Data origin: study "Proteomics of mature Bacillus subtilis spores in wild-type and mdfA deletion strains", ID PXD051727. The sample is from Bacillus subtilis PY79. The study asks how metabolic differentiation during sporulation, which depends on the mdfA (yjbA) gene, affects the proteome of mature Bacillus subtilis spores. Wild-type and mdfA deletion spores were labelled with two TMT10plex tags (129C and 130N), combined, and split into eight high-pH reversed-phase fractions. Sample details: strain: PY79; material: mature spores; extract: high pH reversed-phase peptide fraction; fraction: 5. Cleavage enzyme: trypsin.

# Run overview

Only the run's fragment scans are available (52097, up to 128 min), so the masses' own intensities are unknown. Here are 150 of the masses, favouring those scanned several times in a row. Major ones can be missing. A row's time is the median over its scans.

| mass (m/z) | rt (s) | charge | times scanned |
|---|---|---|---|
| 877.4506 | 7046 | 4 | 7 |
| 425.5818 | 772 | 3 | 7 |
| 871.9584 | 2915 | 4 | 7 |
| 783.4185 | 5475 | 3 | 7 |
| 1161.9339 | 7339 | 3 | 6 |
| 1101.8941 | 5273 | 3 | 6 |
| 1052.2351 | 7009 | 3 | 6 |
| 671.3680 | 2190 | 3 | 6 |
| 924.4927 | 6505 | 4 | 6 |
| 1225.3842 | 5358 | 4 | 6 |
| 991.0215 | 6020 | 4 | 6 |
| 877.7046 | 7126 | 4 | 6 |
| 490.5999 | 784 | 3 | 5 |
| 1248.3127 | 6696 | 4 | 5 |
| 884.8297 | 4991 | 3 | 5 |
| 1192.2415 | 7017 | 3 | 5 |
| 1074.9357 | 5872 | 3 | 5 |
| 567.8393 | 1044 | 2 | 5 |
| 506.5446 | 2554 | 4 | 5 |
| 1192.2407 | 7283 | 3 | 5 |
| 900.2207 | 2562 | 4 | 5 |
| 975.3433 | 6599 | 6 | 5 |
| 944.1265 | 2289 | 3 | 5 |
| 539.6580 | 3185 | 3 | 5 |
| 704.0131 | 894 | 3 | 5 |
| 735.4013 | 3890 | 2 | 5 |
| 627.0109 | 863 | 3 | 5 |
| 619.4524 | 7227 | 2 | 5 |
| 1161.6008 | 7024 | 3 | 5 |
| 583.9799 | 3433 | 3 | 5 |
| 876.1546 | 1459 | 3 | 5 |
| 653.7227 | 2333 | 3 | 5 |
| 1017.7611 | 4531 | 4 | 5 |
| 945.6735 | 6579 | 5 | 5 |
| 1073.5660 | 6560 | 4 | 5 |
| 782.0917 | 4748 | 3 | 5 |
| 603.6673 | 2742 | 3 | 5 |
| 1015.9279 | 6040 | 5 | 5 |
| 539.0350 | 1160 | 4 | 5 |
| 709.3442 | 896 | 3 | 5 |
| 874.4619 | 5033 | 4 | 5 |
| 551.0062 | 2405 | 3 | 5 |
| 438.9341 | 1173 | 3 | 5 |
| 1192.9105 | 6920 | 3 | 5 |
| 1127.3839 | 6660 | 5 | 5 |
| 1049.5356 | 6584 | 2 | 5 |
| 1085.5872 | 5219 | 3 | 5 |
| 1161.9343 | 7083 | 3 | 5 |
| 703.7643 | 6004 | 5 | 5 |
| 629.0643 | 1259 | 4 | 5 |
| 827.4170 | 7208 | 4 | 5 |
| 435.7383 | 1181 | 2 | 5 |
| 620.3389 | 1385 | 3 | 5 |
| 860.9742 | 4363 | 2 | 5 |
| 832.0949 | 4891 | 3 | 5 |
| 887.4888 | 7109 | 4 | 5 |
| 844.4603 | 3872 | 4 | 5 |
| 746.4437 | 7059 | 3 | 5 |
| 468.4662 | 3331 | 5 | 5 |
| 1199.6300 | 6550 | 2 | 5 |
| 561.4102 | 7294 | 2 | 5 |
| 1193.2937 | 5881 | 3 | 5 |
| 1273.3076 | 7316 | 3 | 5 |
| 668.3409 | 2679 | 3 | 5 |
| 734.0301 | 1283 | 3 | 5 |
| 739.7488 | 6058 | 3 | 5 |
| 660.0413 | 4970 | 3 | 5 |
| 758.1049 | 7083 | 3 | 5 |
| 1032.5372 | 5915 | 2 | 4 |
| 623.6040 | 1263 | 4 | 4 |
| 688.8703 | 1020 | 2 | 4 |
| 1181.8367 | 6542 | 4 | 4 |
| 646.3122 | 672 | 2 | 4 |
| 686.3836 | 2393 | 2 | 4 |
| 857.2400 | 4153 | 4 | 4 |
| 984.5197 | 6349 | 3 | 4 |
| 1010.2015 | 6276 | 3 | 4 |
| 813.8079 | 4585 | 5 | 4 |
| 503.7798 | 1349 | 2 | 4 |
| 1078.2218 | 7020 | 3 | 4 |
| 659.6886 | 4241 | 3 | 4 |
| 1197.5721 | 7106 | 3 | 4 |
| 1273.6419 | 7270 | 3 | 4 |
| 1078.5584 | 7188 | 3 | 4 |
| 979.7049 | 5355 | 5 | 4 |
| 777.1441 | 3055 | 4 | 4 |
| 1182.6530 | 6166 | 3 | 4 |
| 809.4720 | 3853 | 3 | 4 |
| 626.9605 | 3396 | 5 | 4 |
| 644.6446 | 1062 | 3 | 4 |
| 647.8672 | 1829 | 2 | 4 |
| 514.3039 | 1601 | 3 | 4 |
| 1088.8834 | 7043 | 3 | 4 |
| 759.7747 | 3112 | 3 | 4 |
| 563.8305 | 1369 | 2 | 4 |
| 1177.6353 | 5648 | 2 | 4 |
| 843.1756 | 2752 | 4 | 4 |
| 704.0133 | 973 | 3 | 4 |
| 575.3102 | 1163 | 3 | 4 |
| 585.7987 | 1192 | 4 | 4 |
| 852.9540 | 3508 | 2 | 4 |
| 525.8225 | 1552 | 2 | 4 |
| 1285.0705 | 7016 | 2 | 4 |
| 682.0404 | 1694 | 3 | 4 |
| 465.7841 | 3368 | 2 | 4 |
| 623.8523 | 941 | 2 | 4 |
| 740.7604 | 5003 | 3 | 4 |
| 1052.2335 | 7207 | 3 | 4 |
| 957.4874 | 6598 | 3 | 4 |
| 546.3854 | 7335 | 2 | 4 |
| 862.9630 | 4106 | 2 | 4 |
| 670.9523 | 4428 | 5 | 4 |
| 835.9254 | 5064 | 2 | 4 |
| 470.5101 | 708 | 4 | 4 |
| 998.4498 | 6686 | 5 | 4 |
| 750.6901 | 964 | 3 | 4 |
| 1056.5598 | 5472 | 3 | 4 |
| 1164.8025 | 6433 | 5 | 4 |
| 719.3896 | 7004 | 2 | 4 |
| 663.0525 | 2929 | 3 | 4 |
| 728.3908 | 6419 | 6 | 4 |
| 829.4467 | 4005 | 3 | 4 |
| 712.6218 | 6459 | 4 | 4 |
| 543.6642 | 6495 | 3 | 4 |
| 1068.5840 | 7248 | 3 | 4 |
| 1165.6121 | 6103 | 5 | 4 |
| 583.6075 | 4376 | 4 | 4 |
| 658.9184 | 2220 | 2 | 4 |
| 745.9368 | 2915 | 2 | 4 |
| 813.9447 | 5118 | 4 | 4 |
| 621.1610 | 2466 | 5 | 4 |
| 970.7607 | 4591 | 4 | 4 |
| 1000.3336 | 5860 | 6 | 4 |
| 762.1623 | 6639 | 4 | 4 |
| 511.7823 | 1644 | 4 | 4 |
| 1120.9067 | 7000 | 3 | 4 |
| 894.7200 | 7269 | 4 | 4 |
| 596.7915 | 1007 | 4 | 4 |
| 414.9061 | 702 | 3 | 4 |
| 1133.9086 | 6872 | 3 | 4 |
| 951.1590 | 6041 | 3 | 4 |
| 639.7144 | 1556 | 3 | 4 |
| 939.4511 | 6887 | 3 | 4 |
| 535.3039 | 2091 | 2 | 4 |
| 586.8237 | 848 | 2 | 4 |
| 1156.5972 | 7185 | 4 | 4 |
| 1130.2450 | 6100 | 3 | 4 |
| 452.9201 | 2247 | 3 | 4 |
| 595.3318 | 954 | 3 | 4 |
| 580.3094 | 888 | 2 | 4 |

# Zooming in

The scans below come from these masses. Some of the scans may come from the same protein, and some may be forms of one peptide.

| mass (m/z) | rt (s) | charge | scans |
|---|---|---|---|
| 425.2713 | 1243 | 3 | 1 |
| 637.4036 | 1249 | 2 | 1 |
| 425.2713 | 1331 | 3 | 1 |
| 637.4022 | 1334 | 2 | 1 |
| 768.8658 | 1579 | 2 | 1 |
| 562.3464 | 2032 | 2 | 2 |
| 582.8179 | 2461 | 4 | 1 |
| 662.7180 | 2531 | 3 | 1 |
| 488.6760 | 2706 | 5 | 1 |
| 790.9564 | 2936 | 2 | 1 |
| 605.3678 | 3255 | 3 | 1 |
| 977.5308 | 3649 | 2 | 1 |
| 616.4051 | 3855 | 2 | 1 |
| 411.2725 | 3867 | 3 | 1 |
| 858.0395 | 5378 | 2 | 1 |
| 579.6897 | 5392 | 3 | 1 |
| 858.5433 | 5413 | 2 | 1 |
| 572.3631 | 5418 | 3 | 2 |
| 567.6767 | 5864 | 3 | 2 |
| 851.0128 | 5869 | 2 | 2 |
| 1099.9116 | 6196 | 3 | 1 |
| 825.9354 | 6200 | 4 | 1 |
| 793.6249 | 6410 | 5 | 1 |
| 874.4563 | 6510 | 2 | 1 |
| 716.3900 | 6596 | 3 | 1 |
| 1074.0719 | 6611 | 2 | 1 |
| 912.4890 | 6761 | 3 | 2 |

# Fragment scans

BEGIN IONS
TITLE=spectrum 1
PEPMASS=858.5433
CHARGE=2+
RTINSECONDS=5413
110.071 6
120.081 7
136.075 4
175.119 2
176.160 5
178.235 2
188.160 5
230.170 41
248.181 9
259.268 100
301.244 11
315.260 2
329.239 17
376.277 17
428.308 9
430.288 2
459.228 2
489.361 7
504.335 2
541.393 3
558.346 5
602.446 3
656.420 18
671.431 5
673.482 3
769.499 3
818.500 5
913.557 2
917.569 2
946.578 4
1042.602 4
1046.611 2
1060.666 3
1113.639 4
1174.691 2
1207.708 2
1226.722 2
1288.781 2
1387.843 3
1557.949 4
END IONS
Peptide candidates:
* [TMT6plex]-VVLDISGEALLK[TMT6plex] selected as M+1 [99%]
Protein: 1-phosphofructokinase (fruK, O31714)
What each peak is: 230.170 -> intact tag | 301.244 -> a1+ | 329.239 -> b1+ | 376.277 -> y1+ | 428.308 -> b2+ | 489.361 -> y2+ | 541.393 -> b3+ | 602.446 -> y3+ | 656.420 -> b4+ | 673.482 -> y4+ | 769.499 -> b5+ | 913.557 -> b7+ | 946.578 -> y7+ | 1042.602 -> b8+ | 1113.639 -> b9+ | 1174.691 -> y9+ | 1226.722 -> b10+

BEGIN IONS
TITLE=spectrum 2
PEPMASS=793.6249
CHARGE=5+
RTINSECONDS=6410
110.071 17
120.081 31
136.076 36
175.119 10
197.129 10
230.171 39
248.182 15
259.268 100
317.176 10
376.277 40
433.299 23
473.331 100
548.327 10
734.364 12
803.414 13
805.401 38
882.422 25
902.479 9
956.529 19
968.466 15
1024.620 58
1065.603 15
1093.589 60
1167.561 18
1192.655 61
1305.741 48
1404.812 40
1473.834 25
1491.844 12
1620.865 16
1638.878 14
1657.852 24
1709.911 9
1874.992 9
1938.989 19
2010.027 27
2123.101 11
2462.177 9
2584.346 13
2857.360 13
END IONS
Peptide candidates:
* [TMT6plex]-LVEQGAEHVIVSM[Oxidation]AGDGALLFTNEAVYFANVPK[TMT6plex] [90%]
Protein: 1-phosphofructokinase (fruK, O31714)
What each peak is: 110.071 -> immonium H | 120.081 -> immonium F | 136.076 -> immonium Y | 197.129 -> int VP | 230.171 -> intact tag | 376.277 -> y1+ | 473.331 -> y2+ | 956.529 -> b7+ | 1093.589 -> b8+ | 1192.655 -> b9+ | 1305.741 -> b10+ | 1404.812 -> b11+ | 1473.834 -> b12-H2O+ | 1491.844 -> b12+ | 1620.865 -> b13-H2O+ | 1638.878 -> b13+ | 1709.911 -> b14+ | 1874.992 -> b17-CH4SO+ | 1938.989 -> b17+ | 2010.027 -> b18+ | 2123.101 -> b19+

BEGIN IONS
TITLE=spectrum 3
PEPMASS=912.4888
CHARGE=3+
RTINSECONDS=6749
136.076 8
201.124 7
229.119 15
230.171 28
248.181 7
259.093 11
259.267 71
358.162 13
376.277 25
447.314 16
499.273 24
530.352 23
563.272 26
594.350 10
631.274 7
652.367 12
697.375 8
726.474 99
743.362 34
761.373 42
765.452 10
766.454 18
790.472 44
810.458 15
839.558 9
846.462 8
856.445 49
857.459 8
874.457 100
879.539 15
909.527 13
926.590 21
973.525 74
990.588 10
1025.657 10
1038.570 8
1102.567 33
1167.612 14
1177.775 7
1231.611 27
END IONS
Peptide candidates:
* [TMT6plex]-M[Oxidation]ADPTIVEEVMNAVSIPVM[Oxidation]AK[TMT6plex] [99%]
Protein: Pyridoxal 5'-phosphate synthase subunit PdxS (pdxS, P37527)
What each peak is: 201.124 -> int SI | 229.119 -> int VE | 230.171 -> intact tag | 259.093 -> int EE | 358.162 -> int VEE | 376.277 -> y1+ | 447.314 -> y2+ | 499.273 -> b3-CH4SO+ | 530.352 -> y3-CH4SO+ | 563.272 -> b3+ | 594.350 -> y3+ | 697.375 -> b5-CH4SO+ | 726.474 -> y5-CH4SO+ | 743.362 -> b5-H2O+ | 761.373 -> b5+ | 790.472 -> y5+ | 810.458 -> b6-CH4SO+ | 839.558 -> y6-CH4SO+ | 846.462 -> a6+ | 856.445 -> b6-H2O+ | 874.457 -> b6+ | 909.527 -> b7-CH4SO+ | 926.590 -> y7-CH4SO+ | 973.525 -> b7+ | 990.588 -> y7+ | 1025.657 -> y8-CH4SO+ | 1038.570 -> y17++ | 1102.567 -> b8+ | 1167.612 -> b9-CH4SO+ | 1231.611 -> b9+

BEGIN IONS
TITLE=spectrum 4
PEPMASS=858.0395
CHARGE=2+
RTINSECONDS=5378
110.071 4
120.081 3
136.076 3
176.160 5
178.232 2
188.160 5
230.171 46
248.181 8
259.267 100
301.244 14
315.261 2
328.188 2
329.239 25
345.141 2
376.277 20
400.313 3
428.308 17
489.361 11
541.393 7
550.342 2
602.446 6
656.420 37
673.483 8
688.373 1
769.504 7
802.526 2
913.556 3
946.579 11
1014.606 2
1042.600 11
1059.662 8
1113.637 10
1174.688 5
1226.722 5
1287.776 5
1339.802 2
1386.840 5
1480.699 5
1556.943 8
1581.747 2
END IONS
Peptide candidates:
* [TMT6plex]-VVLDISGEALLK[TMT6plex] [99%]
Protein: 1-phosphofructokinase (fruK, O31714)
What each peak is: 230.171 -> intact tag | 301.244 -> a1+ | 328.188 -> int VLD | 329.239 -> b1+ | 345.141 -> int SGEA | 376.277 -> y1+ | 400.313 -> a2+ | 428.308 -> b2+ | 489.361 -> y2+ | 541.393 -> b3+ | 602.446 -> y3+ | 656.420 -> b4+ | 673.483 -> y4+ | 769.504 -> b5+ | 802.526 -> y5+ | 913.556 -> b7+ | 946.579 -> y7+ | 1014.606 -> a8+ | 1042.600 -> b8+ | 1059.662 -> y8+ | 1113.637 -> b9+ | 1174.688 -> y9+ | 1226.722 -> b10+ | 1287.776 -> y10+ | 1339.802 -> b11+ | 1386.840 -> y11+

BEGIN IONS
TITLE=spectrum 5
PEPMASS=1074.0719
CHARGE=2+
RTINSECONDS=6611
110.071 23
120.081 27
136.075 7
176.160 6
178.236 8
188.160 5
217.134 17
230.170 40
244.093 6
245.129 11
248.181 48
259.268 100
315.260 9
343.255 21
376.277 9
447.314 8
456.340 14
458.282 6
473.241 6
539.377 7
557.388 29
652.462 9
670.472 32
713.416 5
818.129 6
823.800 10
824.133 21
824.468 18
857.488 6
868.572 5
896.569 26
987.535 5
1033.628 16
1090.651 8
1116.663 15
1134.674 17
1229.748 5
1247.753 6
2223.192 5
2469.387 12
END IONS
Peptide candidates:
* [TMT6plex]-SQNIVTDLLPALDSFER [60%]
Protein: Protein GrpE (grpE, P15874), if the peptide is right
What each peak is: 120.081 -> immonium F | 230.170 -> intact tag | 987.535 -> b7+

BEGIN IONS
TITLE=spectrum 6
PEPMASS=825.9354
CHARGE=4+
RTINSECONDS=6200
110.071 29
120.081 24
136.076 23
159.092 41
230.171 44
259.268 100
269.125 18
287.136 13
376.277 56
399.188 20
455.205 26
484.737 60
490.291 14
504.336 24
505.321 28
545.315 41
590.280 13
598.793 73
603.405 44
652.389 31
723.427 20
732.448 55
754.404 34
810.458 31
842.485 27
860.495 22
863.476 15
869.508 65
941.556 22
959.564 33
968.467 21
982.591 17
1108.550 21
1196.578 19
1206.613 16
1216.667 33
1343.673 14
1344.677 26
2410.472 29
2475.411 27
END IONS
Peptide candidates:
* [TMT6plex]-M[Oxidation]IYTVTLNPSVDYIVHVEDFTVGGLNR selected as M+3 [55%]
Protein: 1-phosphofructokinase (fruK, O31714), if the peptide is right
What each peak is: 110.071 -> immonium H | 120.081 -> immonium F | 136.076 -> immonium Y | 230.171 -> intact tag | 490.291 -> b2+ | 754.404 -> b4+ | 863.476 -> y8+ | 1206.613 -> y11+ | 1343.673 -> y12+ | 1344.677 -> y12+ M+1

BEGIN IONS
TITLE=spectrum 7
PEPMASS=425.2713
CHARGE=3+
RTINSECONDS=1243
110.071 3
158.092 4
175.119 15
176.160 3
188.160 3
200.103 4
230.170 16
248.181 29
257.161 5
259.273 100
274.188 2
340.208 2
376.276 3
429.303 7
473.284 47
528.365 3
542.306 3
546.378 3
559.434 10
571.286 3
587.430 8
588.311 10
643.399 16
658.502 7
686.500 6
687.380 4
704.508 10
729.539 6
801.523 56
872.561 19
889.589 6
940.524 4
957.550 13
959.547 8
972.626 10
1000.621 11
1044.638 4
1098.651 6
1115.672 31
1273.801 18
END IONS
Peptide candidates:
* [TMT6plex]-K[TMT6plex]VN[Deamidated]AQVR [99%]
Protein: Pyridoxal 5'-phosphate synthase subunit PdxS (pdxS, P37527)
What each peak is: 158.092 -> y1-NH3+ | 175.119 -> y1+ | 230.170 -> intact tag | 257.161 -> y2-NH3+ | 274.188 -> y2+ | 473.284 -> y4+ | 559.434 -> a1+ | 571.286 -> y5-NH3+ | 587.430 -> b1+ | 588.311 -> y5+ | 658.502 -> a2+ | 686.500 -> b2+ | 687.380 -> y6+ | 801.523 -> b3+ | 872.561 -> b4+ | 972.626 -> a5+ | 1000.621 -> b5+ | 1273.801 -> precursor+

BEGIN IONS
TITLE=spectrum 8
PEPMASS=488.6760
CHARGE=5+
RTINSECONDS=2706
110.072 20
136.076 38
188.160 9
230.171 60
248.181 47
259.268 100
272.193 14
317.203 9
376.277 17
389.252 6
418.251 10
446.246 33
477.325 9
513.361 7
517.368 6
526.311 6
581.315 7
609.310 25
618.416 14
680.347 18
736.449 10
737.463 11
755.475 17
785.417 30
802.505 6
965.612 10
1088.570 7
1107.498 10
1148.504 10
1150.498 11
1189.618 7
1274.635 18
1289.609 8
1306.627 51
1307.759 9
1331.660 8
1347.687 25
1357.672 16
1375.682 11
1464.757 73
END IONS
Peptide candidates: unassigned

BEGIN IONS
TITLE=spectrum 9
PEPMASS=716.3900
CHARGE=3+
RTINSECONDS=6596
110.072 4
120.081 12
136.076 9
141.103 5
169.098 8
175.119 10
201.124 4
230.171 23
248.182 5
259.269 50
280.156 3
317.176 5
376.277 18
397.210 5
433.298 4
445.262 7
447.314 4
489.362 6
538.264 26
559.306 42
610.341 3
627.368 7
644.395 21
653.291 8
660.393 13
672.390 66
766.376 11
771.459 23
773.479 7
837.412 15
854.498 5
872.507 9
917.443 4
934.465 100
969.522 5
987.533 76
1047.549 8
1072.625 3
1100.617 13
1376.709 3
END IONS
Peptide candidates:
* [TMT6plex]-SQNIVTDLLPALDSFER [99%]
Protein: Protein GrpE (grpE, P15874)
What each peak is: 120.081 -> immonium F | 141.103 -> int PA-CO | 169.098 -> int PA | 175.119 -> y1+ | 201.124 -> int VT | 230.171 -> intact tag | 397.210 -> int PALD | 445.262 -> b2+ | 538.264 -> y4+ | 559.306 -> b3+ | 644.395 -> a4+ | 653.291 -> y5+ | 672.390 -> b4+ | 766.376 -> y6+ | 771.459 -> b5+ | 837.412 -> y7+ | 854.498 -> b6-H2O+ | 872.507 -> b6+ | 917.443 -> y8-NH3+ | 934.465 -> y8+ | 969.522 -> b7-H2O+ | 987.533 -> b7+ | 1047.549 -> y9+ | 1072.625 -> a8+ | 1100.617 -> b8+ | 1376.709 -> y12+

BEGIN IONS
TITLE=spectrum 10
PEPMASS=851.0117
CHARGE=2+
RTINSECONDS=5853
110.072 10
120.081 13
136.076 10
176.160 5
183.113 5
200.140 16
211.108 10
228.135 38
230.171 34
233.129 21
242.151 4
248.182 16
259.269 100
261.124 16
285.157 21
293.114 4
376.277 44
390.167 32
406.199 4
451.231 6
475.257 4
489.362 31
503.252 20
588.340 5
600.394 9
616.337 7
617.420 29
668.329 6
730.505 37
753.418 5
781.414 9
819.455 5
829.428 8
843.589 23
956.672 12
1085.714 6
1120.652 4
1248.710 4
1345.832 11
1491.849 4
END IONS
Peptide candidates:
* NLGAPYELLLQIK[TMT6plex] [99%]
Protein: Pyridoxal 5'-phosphate synthase subunit PdxS (pdxS, P37527)
What each peak is: 136.076 -> immonium Y | 200.140 -> a2+ | 211.108 -> b2-NH3+ | 228.135 -> b2+ | 230.171 -> intact tag | 233.129 -> int PY-CO | 242.151 -> int LQ | 261.124 -> int PY | 285.157 -> b3+ | 293.114 -> int YE | 376.277 -> y1+ | 390.167 -> int PYE | 406.199 -> int YEL | 489.362 -> y2+ | 503.252 -> int PYEL | 600.394 -> y3-NH3+ | 616.337 -> int PYELL | 617.420 -> y3+ | 730.505 -> y4+ | 843.589 -> y5+ | 956.672 -> y6+ | 1085.714 -> y7+ | 1345.832 -> y9+

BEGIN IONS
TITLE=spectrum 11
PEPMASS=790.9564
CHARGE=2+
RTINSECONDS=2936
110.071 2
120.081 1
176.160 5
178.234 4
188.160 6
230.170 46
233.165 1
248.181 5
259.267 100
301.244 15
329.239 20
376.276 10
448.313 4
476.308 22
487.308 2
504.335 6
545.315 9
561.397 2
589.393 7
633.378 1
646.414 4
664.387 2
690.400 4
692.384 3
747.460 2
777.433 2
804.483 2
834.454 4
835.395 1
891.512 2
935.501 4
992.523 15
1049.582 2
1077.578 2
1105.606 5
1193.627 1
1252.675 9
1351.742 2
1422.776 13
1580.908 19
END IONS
Peptide candidates:
* [TMT6plex]-VFIGTGSGEQK[TMT6plex] [99%]
Protein: Glutamate 5-kinase 1 (proB, P39820)
What each peak is: 120.081 -> immonium F | 230.170 -> intact tag | 301.244 -> a1+ | 329.239 -> b1+ | 376.276 -> y1+ | 448.313 -> a2+ | 476.308 -> b2+ | 487.308 -> y2-NH3+ | 504.335 -> y2+ | 561.397 -> a3+ | 589.393 -> b3+ | 633.378 -> y3+ | 646.414 -> b4+ | 690.400 -> y4+ | 747.460 -> b5+ | 777.433 -> y5+ | 804.483 -> b6+ | 834.454 -> y6+ | 891.512 -> b7+ | 935.501 -> y7+ | 992.523 -> y8+ | 1049.582 -> a9+ | 1077.578 -> b9+ | 1105.606 -> y9+ | 1252.675 -> y10+ | 1580.908 -> precursor+

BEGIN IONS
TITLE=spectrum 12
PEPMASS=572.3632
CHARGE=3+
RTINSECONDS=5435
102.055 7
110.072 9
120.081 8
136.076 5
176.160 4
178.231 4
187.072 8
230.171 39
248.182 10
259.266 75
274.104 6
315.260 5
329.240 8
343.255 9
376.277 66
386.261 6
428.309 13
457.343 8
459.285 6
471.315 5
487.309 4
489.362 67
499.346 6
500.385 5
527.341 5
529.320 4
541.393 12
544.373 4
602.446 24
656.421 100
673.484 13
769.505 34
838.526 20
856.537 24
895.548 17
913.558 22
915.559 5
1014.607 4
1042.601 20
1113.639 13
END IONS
Same neutral mass as scan 4, in a different charge state. The peaks in common include that scan's b5+, b7+, b8+, b9+, y1+, y2+, y3+ and y4+.
Peptide candidates:
* [TMT6plex]-VVLDISGEALLK[TMT6plex] [99%]
Protein: 1-phosphofructokinase (fruK, O31714)
What each peak is: 102.055 -> immonium E | 187.072 -> int GE | 230.171 -> intact tag | 274.104 -> int SGE | 329.240 -> b1+ | 376.277 -> y1+ | 428.309 -> b2+ | 489.362 -> y2+ | 541.393 -> b3+ | 602.446 -> y3+ | 656.421 -> b4+ | 673.484 -> y4+ | 769.505 -> b5+ | 838.526 -> b6-H2O+ | 856.537 -> b6+ | 895.548 -> b7-H2O+ | 913.558 -> b7+ | 1014.607 -> a8+ | 1042.601 -> b8+ | 1113.639 -> b9+

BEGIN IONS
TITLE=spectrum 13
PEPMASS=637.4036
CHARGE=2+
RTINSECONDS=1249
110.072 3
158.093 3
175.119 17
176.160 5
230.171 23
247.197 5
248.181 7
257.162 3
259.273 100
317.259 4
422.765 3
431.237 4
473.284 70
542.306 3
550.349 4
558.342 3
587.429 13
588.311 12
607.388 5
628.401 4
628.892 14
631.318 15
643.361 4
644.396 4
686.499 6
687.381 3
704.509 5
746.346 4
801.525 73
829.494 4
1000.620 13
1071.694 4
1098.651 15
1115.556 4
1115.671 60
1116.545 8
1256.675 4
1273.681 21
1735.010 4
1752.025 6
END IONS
Same neutral mass as scan 7, at another charge and at about the same time. Recurring here: that scan's b1+, b2+, b3+, b5+, y1+, y4+, y5+ and y6+.
Peptide candidates:
* [TMT6plex]-K[TMT6plex]VN[Deamidated]AQVR [99%]
Protein: Pyridoxal 5'-phosphate synthase subunit PdxS (pdxS, P37527)
What each peak is: 158.093 -> y1-NH3+ | 175.119 -> y1+ | 230.171 -> intact tag | 257.162 -> y2-NH3+ | 473.284 -> y4+ | 550.349 -> b6++ | 587.429 -> b1+ | 588.311 -> y5+ | 628.401 -> precursor-H2O++ | 628.892 -> precursor-NH3++ | 686.499 -> b2+ | 687.381 -> y6+ | 801.525 -> b3+ | 1000.620 -> b5+

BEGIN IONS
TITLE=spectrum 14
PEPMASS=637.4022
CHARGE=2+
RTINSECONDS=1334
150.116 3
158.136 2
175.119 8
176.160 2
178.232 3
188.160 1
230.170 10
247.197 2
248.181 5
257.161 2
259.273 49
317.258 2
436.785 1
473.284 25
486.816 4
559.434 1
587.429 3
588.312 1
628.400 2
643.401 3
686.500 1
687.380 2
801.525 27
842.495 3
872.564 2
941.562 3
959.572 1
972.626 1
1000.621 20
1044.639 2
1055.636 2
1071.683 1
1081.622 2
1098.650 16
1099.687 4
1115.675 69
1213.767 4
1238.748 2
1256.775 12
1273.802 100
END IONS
Same neutral mass as scan 7, in a different charge state, but 2 min later. The peaks in common include scan 7's b2+, b3+, b4+, b5+, y1+, y4+, y5+ and y6+.
Peptide candidates:
* [TMT6plex]-K[TMT6plex]VN[Deamidated]AQVR [99%]
Protein: Pyridoxal 5'-phosphate synthase subunit PdxS (pdxS, P37527)
What each peak is: 175.119 -> y1+ | 230.170 -> intact tag | 257.161 -> y2-NH3+ | 436.785 -> b4++ | 473.284 -> y4+ | 559.434 -> a1+ | 587.429 -> b1+ | 588.312 -> y5+ | 628.400 -> precursor-H2O++ | 686.500 -> b2+ | 687.380 -> y6+ | 801.525 -> b3+ | 872.564 -> b4+ | 972.626 -> a5+ | 1000.621 -> b5+ | 1099.687 -> b6+ | 1273.802 -> precursor+

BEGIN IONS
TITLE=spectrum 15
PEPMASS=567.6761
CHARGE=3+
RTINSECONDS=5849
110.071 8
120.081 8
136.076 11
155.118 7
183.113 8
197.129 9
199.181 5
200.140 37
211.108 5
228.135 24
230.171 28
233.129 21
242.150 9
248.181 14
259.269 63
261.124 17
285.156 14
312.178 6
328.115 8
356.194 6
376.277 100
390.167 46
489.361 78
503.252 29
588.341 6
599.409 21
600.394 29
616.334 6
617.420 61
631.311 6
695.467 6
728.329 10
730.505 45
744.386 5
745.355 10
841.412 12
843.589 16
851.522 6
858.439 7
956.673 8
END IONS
Same neutral mass as scan 10, at another charge and at about the same time. Recurring here: that scan's b2+, b3+, y1+, y2+, y3+, y4+, y5+ and y6+.
Peptide candidates:
* NLGAPYELLLQIK[TMT6plex] [99%]
Protein: Pyridoxal 5'-phosphate synthase subunit PdxS (pdxS, P37527)
What each peak is: 136.076 -> immonium Y | 200.140 -> a2+ | 211.108 -> b2-NH3+ | 228.135 -> b2+ | 230.171 -> intact tag | 233.129 -> int PY-CO | 242.150 -> int LQ | 261.124 -> int PY | 285.156 -> b3+ | 356.194 -> b4+ | 376.277 -> y1+ | 390.167 -> int PYE | 489.361 -> y2+ | 503.252 -> int PYEL | 599.409 -> y3-H2O+ | 600.394 -> y3-NH3+ | 616.334 -> int PYELL | 617.420 -> y3+ | 728.329 -> b7-NH3+ | 730.505 -> y4+ | 745.355 -> b7+ | 841.412 -> b8-NH3+ | 843.589 -> y5+ | 858.439 -> b8+ | 956.673 -> y6+

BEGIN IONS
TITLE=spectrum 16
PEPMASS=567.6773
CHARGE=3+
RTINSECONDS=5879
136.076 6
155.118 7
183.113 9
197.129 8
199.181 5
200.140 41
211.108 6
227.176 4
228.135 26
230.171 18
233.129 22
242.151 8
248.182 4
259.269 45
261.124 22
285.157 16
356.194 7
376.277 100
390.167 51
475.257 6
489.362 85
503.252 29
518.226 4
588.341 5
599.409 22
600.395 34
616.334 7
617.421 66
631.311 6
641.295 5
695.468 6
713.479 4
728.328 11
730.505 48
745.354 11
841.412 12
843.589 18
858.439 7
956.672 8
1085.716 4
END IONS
The same neutral mass as scan 10, at another charge and at about the same time. The peaks in common include scan 10's b3+, y1+, y2+, y3+, y4+, y5+, y6+ and y7+.
Peptide candidates:
* NLGAPYELLLQIK[TMT6plex] [99%]
Protein: Pyridoxal 5'-phosphate synthase subunit PdxS (pdxS, P37527)
What each peak is: 136.076 -> immonium Y | 199.181 -> int LL-CO | 200.140 -> a2+ | 211.108 -> b2-NH3+ | 227.176 -> int LL | 228.135 -> b2+ | 230.171 -> intact tag | 233.129 -> int PY-CO | 242.151 -> int LQ | 261.124 -> int PY | 285.157 -> b3+ | 356.194 -> b4+ | 376.277 -> y1+ | 390.167 -> int PYE | 489.362 -> y2+ | 503.252 -> int PYEL | 599.409 -> y3-H2O+ | 600.395 -> y3-NH3+ | 616.334 -> int PYELL | 617.421 -> y3+ | 713.479 -> y4-NH3+ | 728.328 -> b7-NH3+ | 730.505 -> y4+ | 745.354 -> b7+ | 841.412 -> b8-NH3+ | 843.589 -> y5+ | 858.439 -> b8+ | 956.672 -> y6+ | 1085.716 -> y7+

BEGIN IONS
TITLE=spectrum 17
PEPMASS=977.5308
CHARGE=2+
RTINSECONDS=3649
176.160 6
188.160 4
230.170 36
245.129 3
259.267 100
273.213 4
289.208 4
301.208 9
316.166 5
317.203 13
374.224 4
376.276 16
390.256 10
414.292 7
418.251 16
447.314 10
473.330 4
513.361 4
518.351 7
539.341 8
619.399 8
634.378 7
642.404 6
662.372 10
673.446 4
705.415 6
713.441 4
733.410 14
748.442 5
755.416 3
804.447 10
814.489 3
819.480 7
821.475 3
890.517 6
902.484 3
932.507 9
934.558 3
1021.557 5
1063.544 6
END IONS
Peptide candidates:
* [TMT6plex]-AIVEATTHFTDYK[TMT6plex] [90%]
Protein: Pyridoxal 5'-phosphate synthase subunit PdxS (pdxS, P37527)
What each peak is: 230.170 -> intact tag | 273.213 -> a1+ | 301.208 -> b1+ | 376.276 -> y1+ | 414.292 -> b2+ | 513.361 -> b3+ | 539.341 -> y2+ | 642.404 -> b4+ | 713.441 -> b5+ | 755.416 -> y4+ | 814.489 -> b6+ | 902.484 -> y5+

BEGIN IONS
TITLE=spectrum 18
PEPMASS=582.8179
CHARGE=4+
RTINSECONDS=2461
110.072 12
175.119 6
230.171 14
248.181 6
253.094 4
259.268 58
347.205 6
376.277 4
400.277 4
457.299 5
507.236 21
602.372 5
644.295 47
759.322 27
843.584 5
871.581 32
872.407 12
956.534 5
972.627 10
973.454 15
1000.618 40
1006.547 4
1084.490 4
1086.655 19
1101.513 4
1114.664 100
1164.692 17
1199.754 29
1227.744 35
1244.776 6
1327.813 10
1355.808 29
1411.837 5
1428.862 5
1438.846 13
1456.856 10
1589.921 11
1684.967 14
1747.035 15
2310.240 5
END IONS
Peptide candidates:
* [TMT6plex]-GLGGK[TMT6plex]ENLQTIDHC[Carbamidomethyl]ATR [99%]
Protein: PTS system N-acetylglucosamine-specific EIICB component (nagP, O34521)
What each peak is: 110.072 -> immonium H | 175.119 -> y1+ | 230.171 -> intact tag | 253.094 -> int DH | 347.205 -> y3+ | 400.277 -> b2+ | 457.299 -> b3+ | 507.236 -> y4+ | 644.295 -> y5+ | 759.322 -> y6+ | 843.584 -> a5+ | 871.581 -> b5+ | 872.407 -> y7+ | 972.627 -> a6+ | 973.454 -> y8+ | 1000.618 -> b6+ | 1084.490 -> y9-NH3+ | 1101.513 -> y9+ | 1114.664 -> b7+ | 1199.754 -> a8+ | 1227.744 -> b8+ | 1327.813 -> a9+ | 1355.808 -> b9+ | 1428.862 -> a10+ | 1438.846 -> b10-H2O+ | 1456.856 -> b10+ | 1684.967 -> b12+

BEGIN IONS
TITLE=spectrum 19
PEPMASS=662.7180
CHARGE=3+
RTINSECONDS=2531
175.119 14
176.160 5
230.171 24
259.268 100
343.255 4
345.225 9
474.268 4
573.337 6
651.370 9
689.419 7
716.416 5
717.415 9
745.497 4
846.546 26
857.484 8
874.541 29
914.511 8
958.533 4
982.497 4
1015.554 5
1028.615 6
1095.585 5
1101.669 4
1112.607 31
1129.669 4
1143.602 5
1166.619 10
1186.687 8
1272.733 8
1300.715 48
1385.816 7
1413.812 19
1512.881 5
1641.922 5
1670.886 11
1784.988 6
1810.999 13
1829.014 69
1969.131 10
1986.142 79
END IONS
Peptide candidates:
* [TMT6plex]-TK[TMT6plex]GEPGTGNIVEAVR [99%]
Protein: Pyridoxal 5'-phosphate synthase subunit PdxS (pdxS, P37527)
What each peak is: 175.119 -> y1+ | 230.171 -> intact tag | 345.225 -> y3+ | 474.268 -> y4+ | 573.337 -> y5+ | 745.497 -> b3+ | 846.546 -> a4+ | 857.484 -> y8+ | 874.541 -> b4+ | 958.533 -> y9+ | 1015.554 -> y10+ | 1028.615 -> b6+ | 1095.585 -> y11-NH3+ | 1101.669 -> a7+ | 1112.607 -> y11+ | 1129.669 -> b7+ | 1186.687 -> b8+ | 1385.816 -> a10+ | 1413.812 -> b10+ | 1512.881 -> b11+ | 1641.922 -> b12+ | 1986.142 -> precursor+

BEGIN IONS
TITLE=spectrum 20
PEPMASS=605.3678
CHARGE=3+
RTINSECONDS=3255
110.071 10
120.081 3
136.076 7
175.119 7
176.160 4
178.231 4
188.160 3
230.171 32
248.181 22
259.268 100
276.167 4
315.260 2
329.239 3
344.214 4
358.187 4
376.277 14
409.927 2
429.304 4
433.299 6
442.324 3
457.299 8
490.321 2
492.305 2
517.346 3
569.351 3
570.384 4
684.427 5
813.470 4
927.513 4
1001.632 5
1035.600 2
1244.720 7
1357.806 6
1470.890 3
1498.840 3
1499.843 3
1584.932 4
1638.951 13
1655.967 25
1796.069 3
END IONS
Peptide candidates:
* [TMT6plex]-NIINENLEIK[TMT6plex]R [99%]
Protein: Threonine--tRNA ligase 2 (thrZ, P18256)
What each peak is: 175.119 -> y1+ | 230.171 -> intact tag | 344.214 -> b1+ | 429.304 -> a2+ | 457.299 -> b2+ | 570.384 -> b3+ | 684.427 -> b4+ | 813.470 -> b5+ | 927.513 -> b6+ | 1001.632 -> y6+ | 1244.720 -> y8+ | 1357.806 -> y9+ | 1470.890 -> y10+

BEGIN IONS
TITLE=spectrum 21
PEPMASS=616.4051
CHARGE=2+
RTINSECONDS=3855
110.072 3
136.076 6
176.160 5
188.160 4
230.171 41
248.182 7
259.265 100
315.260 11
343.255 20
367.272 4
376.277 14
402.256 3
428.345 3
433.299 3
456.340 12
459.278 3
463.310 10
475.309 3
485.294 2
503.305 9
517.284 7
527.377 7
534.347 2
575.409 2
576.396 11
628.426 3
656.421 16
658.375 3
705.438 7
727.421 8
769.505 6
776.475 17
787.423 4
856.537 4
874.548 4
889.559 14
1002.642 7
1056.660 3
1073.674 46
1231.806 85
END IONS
Peptide candidates:
* [TMT6plex]-LIAELSK[TMT6plex] [99%]
Protein: Pyridoxal 5'-phosphate synthase subunit PdxS (pdxS, P37527)
What each peak is: 230.171 -> intact tag | 315.260 -> a1+ | 343.255 -> b1+ | 376.277 -> y1+ | 428.345 -> a2+ | 456.340 -> b2+ | 463.310 -> y2+ | 527.377 -> b3+ | 576.396 -> y3+ | 628.426 -> a4+ | 656.421 -> b4+ | 705.438 -> y4+ | 769.505 -> b5+ | 776.475 -> y5+ | 856.537 -> b6+ | 889.559 -> y6+ | 1231.806 -> precursor+

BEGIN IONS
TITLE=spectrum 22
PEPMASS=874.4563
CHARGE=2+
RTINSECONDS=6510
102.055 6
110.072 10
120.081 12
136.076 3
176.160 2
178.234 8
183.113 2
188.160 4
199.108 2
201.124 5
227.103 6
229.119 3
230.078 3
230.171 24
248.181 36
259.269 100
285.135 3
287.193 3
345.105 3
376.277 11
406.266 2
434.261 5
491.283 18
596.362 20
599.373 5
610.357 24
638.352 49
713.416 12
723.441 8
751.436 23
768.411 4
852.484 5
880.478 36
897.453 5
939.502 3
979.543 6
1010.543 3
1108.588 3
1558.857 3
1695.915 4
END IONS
Peptide candidates: no confident match

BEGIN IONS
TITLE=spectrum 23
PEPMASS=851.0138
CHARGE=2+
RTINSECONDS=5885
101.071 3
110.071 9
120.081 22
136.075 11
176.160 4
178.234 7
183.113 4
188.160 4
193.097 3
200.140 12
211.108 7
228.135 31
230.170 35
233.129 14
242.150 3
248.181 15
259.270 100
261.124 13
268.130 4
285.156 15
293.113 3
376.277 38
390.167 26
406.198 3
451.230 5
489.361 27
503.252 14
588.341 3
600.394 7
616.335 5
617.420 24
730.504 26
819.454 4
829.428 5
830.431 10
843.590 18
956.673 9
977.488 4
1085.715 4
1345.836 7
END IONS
The same neutral mass as scan 16, in a different charge state and at about the same time. Recurring here: scan 16's b3+, y1+, y2+, y3+, y4+, y5+, y6+ and y7+.
Peptide candidates:
* NLGAPYELLLQIK[TMT6plex] [99%]
Protein: Pyridoxal 5'-phosphate synthase subunit PdxS (pdxS, P37527)
What each peak is: 101.071 -> immonium Q | 136.075 -> immonium Y | 200.140 -> a2+ | 211.108 -> b2-NH3+ | 228.135 -> b2+ | 230.170 -> intact tag | 233.129 -> int PY-CO | 242.150 -> int LQ | 261.124 -> int PY | 268.130 -> b3-NH3+ | 285.156 -> b3+ | 293.113 -> int YE | 376.277 -> y1+ | 390.167 -> int PYE | 406.198 -> int YEL | 489.361 -> y2+ | 503.252 -> int PYEL | 600.394 -> y3-NH3+ | 616.335 -> int PYELL | 617.420 -> y3+ | 730.504 -> y4+ | 843.590 -> y5+ | 956.673 -> y6+ | 1085.715 -> y7+ | 1345.836 -> y9+

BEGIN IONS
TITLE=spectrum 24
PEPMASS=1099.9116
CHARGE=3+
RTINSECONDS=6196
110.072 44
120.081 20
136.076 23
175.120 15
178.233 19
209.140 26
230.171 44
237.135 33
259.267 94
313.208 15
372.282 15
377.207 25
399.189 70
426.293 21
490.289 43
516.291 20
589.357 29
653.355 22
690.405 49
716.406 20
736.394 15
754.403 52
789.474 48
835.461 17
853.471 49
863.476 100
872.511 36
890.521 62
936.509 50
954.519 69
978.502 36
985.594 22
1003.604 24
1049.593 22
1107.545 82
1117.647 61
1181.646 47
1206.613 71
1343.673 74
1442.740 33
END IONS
Peptide candidates:
* [TMT6plex]-M[Oxidation]IYTVTLNPSVDYIVHVEDFTVGGLNR [90%]
Protein: 1-phosphofructokinase (fruK, O31714)
What each peak is: 110.072 -> immonium H | 120.081 -> immonium F | 136.076 -> immonium Y | 175.120 -> y1+ | 209.140 -> int VH-CO | 230.171 -> intact tag | 237.135 -> int VH | 377.207 -> b1+ | 399.189 -> int PSVD | 426.293 -> b2-CH4SO+ | 490.289 -> b2+ | 516.291 -> y5+ | 589.357 -> b3-CH4SO+ | 653.355 -> b3+ | 690.405 -> b4-CH4SO+ | 716.406 -> y7+ | 736.394 -> b4-H2O+ | 754.403 -> b4+ | 789.474 -> b5-CH4SO+ | 835.461 -> b5-H2O+ | 853.471 -> b5+ | 863.476 -> y8+ | 890.521 -> b6-CH4SO+ | 936.509 -> b6-H2O+ | 954.519 -> b6+ | 978.502 -> y9+ | 1003.604 -> b7-CH4SO+ | 1049.593 -> b7-H2O+ | 1107.545 -> y10+ | 1117.647 -> b8-CH4SO+ | 1181.646 -> b8+ | 1206.613 -> y11+ | 1343.673 -> y12+ | 1442.740 -> y13+

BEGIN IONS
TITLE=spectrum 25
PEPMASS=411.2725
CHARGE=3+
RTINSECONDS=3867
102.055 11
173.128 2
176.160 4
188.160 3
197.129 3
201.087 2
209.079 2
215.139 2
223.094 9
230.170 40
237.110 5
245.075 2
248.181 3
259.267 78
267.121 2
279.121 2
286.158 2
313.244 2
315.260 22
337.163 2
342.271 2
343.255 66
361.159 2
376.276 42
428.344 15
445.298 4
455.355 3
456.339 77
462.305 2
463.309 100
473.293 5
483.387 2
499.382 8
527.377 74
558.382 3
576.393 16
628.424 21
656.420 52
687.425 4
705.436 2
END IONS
Same neutral mass as scan 21, at another charge and at about the same time. Shared peaks include scan 21's b1+, b2+, b3+, b4+, y1+, y2+, y3+ and y4+.
Peptide candidates:
* [TMT6plex]-LIAELSK[TMT6plex] [99%]
Protein: Pyridoxal 5'-phosphate synthase subunit PdxS (pdxS, P37527)
What each peak is: 102.055 -> immonium E | 201.087 -> int AE | 230.170 -> intact tag | 315.260 -> a1+ | 343.255 -> b1+ | 376.276 -> y1+ | 428.344 -> a2+ | 445.298 -> y2-H2O+ | 456.339 -> b2+ | 463.309 -> y2+ | 499.382 -> a3+ | 527.377 -> b3+ | 558.382 -> y3-H2O+ | 576.393 -> y3+ | 628.424 -> a4+ | 656.420 -> b4+ | 687.425 -> y4-H2O+ | 705.436 -> y4+

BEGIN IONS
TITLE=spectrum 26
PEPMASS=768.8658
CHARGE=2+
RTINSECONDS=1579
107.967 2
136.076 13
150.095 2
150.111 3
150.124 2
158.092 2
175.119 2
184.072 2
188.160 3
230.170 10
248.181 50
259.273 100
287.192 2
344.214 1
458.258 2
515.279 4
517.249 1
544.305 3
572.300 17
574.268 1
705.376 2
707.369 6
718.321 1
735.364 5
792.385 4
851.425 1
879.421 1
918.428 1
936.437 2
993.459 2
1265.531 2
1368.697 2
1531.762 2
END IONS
Peptide candidates: no peptide assigned

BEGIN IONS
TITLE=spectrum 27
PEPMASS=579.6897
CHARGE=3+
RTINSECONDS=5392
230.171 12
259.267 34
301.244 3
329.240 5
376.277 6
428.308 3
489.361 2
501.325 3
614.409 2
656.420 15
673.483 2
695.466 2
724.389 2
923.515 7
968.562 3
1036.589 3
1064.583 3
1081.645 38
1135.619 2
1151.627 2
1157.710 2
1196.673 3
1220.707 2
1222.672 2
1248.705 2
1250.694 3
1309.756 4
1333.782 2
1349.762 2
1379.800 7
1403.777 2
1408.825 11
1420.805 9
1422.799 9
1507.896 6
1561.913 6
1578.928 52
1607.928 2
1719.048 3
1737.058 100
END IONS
Compared with scan 12, this peptide measures about 21.98 Da heavier. Recurring here: that scan's b1+, b2+, b4+, y1+, y2+ and y4+. Moved by the same mass: that scan's b8+ to 1064.583, b9+ to 1135.619.
Peptide candidates:
* [TMT6plex]-VVLDISGEALLK[TMT6plex] plus a sodium ion in place of a proton (+21.982 Da), site not determined [90%]
Protein: 1-phosphofructokinase (fruK, O31714)
What each peak is: 230.171 -> intact tag | 301.244 -> a1+ | 329.240 -> b1+ | 376.277 -> y1+ | 428.308 -> b2+ | 489.361 -> y2+ | 656.420 -> b4+ | 673.483 -> y4+ | 968.562 -> y7+ | 1036.589 -> a8+ | 1064.583 -> b8+ | 1081.645 -> y8+ | 1135.619 -> b9+ | 1196.673 -> y9+ | 1220.707 -> a10+ | 1248.705 -> b10+ | 1309.756 -> y10+ | 1408.825 -> y11+ | 1737.058 -> precursor+

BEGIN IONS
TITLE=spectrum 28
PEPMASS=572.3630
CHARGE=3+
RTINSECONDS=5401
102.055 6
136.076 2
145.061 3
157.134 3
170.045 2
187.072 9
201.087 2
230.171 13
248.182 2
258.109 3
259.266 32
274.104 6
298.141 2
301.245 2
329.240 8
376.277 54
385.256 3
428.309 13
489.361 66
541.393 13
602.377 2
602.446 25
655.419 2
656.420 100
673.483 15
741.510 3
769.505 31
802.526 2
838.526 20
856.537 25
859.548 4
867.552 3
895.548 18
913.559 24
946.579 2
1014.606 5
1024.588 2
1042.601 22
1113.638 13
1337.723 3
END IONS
The same precursor as scan 12. Shared peaks include that scan's b6+, b7+, b8+, b9+, y1+, y2+, y3+ and y4+.
Peptide candidates:
* [TMT6plex]-VVLDISGEALLK[TMT6plex] [99%]
Protein: 1-phosphofructokinase (fruK, O31714)
What each peak is: 102.055 -> immonium E | 145.061 -> int SG | 187.072 -> int GE | 201.087 -> int EA | 230.171 -> intact tag | 258.109 -> int GEA | 274.104 -> int SGE | 301.245 -> a1+ | 329.240 -> b1+ | 376.277 -> y1+ | 428.309 -> b2+ | 489.361 -> y2+ | 541.393 -> b3+ | 602.446 -> y3+ | 656.420 -> b4+ | 673.483 -> y4+ | 741.510 -> a5+ | 769.505 -> b5+ | 802.526 -> y5+ | 838.526 -> b6-H2O+ | 856.537 -> b6+ | 859.548 -> y6+ | 895.548 -> b7-H2O+ | 913.559 -> b7+ | 946.579 -> y7+ | 1014.606 -> a8+ | 1024.588 -> b8-H2O+ | 1042.601 -> b8+ | 1113.638 -> b9+

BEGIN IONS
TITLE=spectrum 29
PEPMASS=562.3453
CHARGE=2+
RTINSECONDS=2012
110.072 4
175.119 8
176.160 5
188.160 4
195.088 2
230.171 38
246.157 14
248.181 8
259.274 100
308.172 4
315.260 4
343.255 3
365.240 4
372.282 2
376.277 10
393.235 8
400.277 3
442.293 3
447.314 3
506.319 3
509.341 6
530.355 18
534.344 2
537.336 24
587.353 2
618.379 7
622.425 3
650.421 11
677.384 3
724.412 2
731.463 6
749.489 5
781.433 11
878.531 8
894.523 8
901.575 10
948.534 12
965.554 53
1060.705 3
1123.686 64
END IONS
Peptide candidates:
* [TMT6plex]-IGHIVEAR [99%]
Protein: Pyridoxal 5'-phosphate synthase subunit PdxS (pdxS, P37527)
What each peak is: 110.072 -> immonium H | 175.119 -> y1+ | 230.171 -> intact tag | 246.157 -> y2+ | 308.172 -> int GHI | 315.260 -> a1+ | 343.255 -> b1+ | 372.282 -> a2+ | 400.277 -> b2+ | 509.341 -> a3+ | 537.336 -> b3+ | 587.353 -> y5+ | 622.425 -> a4+ | 650.421 -> b4+ | 724.412 -> y6+ | 749.489 -> b5+ | 781.433 -> y7+ | 878.531 -> b6+ | 1123.686 -> precursor+

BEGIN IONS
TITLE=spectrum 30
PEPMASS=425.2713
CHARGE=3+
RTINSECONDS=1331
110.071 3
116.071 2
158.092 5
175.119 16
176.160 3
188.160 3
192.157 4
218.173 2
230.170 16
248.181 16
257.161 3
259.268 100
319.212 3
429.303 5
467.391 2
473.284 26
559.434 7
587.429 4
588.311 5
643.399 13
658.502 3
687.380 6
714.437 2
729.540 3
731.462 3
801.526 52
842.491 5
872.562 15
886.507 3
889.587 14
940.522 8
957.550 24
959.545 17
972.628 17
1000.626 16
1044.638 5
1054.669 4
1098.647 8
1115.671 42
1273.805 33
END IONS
Same precursor as scan 7. Recurring here: that scan's b1+, b3+, b4+, b5+, y1+, y4+, y5+ and y6+.
Peptide candidates:
* [TMT6plex]-K[TMT6plex]VN[Deamidated]AQVR [99%]
Protein: Pyridoxal 5'-phosphate synthase subunit PdxS (pdxS, P37527)
What each peak is: 158.092 -> y1-NH3+ | 175.119 -> y1+ | 230.170 -> intact tag | 257.161 -> y2-NH3+ | 473.284 -> y4+ | 559.434 -> a1+ | 587.429 -> b1+ | 588.311 -> y5+ | 658.502 -> a2+ | 687.380 -> y6+ | 801.526 -> b3+ | 872.562 -> b4+ | 972.628 -> a5+ | 1000.626 -> b5+ | 1273.805 -> precursor+

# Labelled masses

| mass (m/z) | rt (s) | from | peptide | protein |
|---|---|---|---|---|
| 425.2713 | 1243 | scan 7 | [TMT6plex]-K[TMT6plex]VN[Deamidated]AQVR | pdxS |
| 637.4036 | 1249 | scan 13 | [TMT6plex]-K[TMT6plex]VN[Deamidated]AQVR | pdxS |
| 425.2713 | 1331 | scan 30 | [TMT6plex]-K[TMT6plex]VN[Deamidated]AQVR | pdxS |
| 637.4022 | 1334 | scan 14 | [TMT6plex]-K[TMT6plex]VN[Deamidated]AQVR | pdxS |
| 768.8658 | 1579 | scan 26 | unknown | - |
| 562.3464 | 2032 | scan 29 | [TMT6plex]-IGHIVEAR | pdxS |
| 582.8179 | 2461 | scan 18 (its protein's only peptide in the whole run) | [TMT6plex]-GLGGK[TMT6plex]ENLQTIDHC[Carbamidomethyl]ATR | nagP (rests on one peptide) |
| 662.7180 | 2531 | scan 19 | [TMT6plex]-TK[TMT6plex]GEPGTGNIVEAVR | pdxS |
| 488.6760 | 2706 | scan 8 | unknown | - |
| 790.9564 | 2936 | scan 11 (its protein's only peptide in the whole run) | [TMT6plex]-VFIGTGSGEQK[TMT6plex] | proB (rests on one peptide) |
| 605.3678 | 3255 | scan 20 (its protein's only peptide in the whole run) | [TMT6plex]-NIINENLEIK[TMT6plex]R | thrZ (rests on one peptide) |
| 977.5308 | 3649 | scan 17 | [TMT6plex]-AIVEATTHFTDYK[TMT6plex] | pdxS |
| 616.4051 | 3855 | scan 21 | [TMT6plex]-LIAELSK[TMT6plex] | pdxS |
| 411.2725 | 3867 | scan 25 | [TMT6plex]-LIAELSK[TMT6plex] | pdxS |
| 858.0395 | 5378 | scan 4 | [TMT6plex]-VVLDISGEALLK[TMT6plex] | fruK |
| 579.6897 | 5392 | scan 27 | [TMT6plex]-VVLDISGEALLK[TMT6plex] with a sodium ion in place of a proton (+21.982 Da); the site is not settled | fruK |
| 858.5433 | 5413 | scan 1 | [TMT6plex]-VVLDISGEALLK[TMT6plex] selected as M+1 | fruK |
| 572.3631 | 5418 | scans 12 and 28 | [TMT6plex]-VVLDISGEALLK[TMT6plex] | fruK |
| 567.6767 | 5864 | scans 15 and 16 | NLGAPYELLLQIK[TMT6plex] | pdxS |
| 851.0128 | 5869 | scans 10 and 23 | NLGAPYELLLQIK[TMT6plex] | pdxS |
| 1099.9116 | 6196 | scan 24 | [TMT6plex]-M[Oxidation]IYTVTLNPSVDYIVHVEDFTVGGLNR | fruK |
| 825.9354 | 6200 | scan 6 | [TMT6plex]-M[Oxidation]IYTVTLNPSVDYIVHVEDFTVGGLNR selected as M+3 (uncertain) | fruK, if the peptide is right |
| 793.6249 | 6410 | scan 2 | [TMT6plex]-LVEQGAEHVIVSM[Oxidation]AGDGALLFTNEAVYFANVPK[TMT6plex] | fruK |
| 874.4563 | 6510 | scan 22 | unknown | - |
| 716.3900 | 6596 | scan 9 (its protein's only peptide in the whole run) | [TMT6plex]-SQNIVTDLLPALDSFER | grpE (rests on one peptide) |
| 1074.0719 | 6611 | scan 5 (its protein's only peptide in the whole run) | [TMT6plex]-SQNIVTDLLPALDSFER (uncertain) | grpE, if the peptide is right (rests on one peptide) |
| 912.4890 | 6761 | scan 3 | [TMT6plex]-M[Oxidation]ADPTIVEEVMNAVSIPVM[Oxidation]AK[TMT6plex] | pdxS |

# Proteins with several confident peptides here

- Scans 1, 2, 4, 12, 24, 27 and 28: 3 peptides of 1-phosphofructokinase (fruK, O31714). These scans cover residues 1-27, 158-169 and 206-238 of its 303 residues. Scan 6 may belong here too.
- Scans 3, 7, 10, 13, 14, 15, 16, 17, 19, 21, 23, 25, 29 and 30: 7 peptides of Pyridoxal 5'-phosphate synthase subunit PdxS (pdxS, P37527). These scans cover residues 61-81, 84-91, 148-162, 166-172, 188-200 and 250-269 of its 294 residues.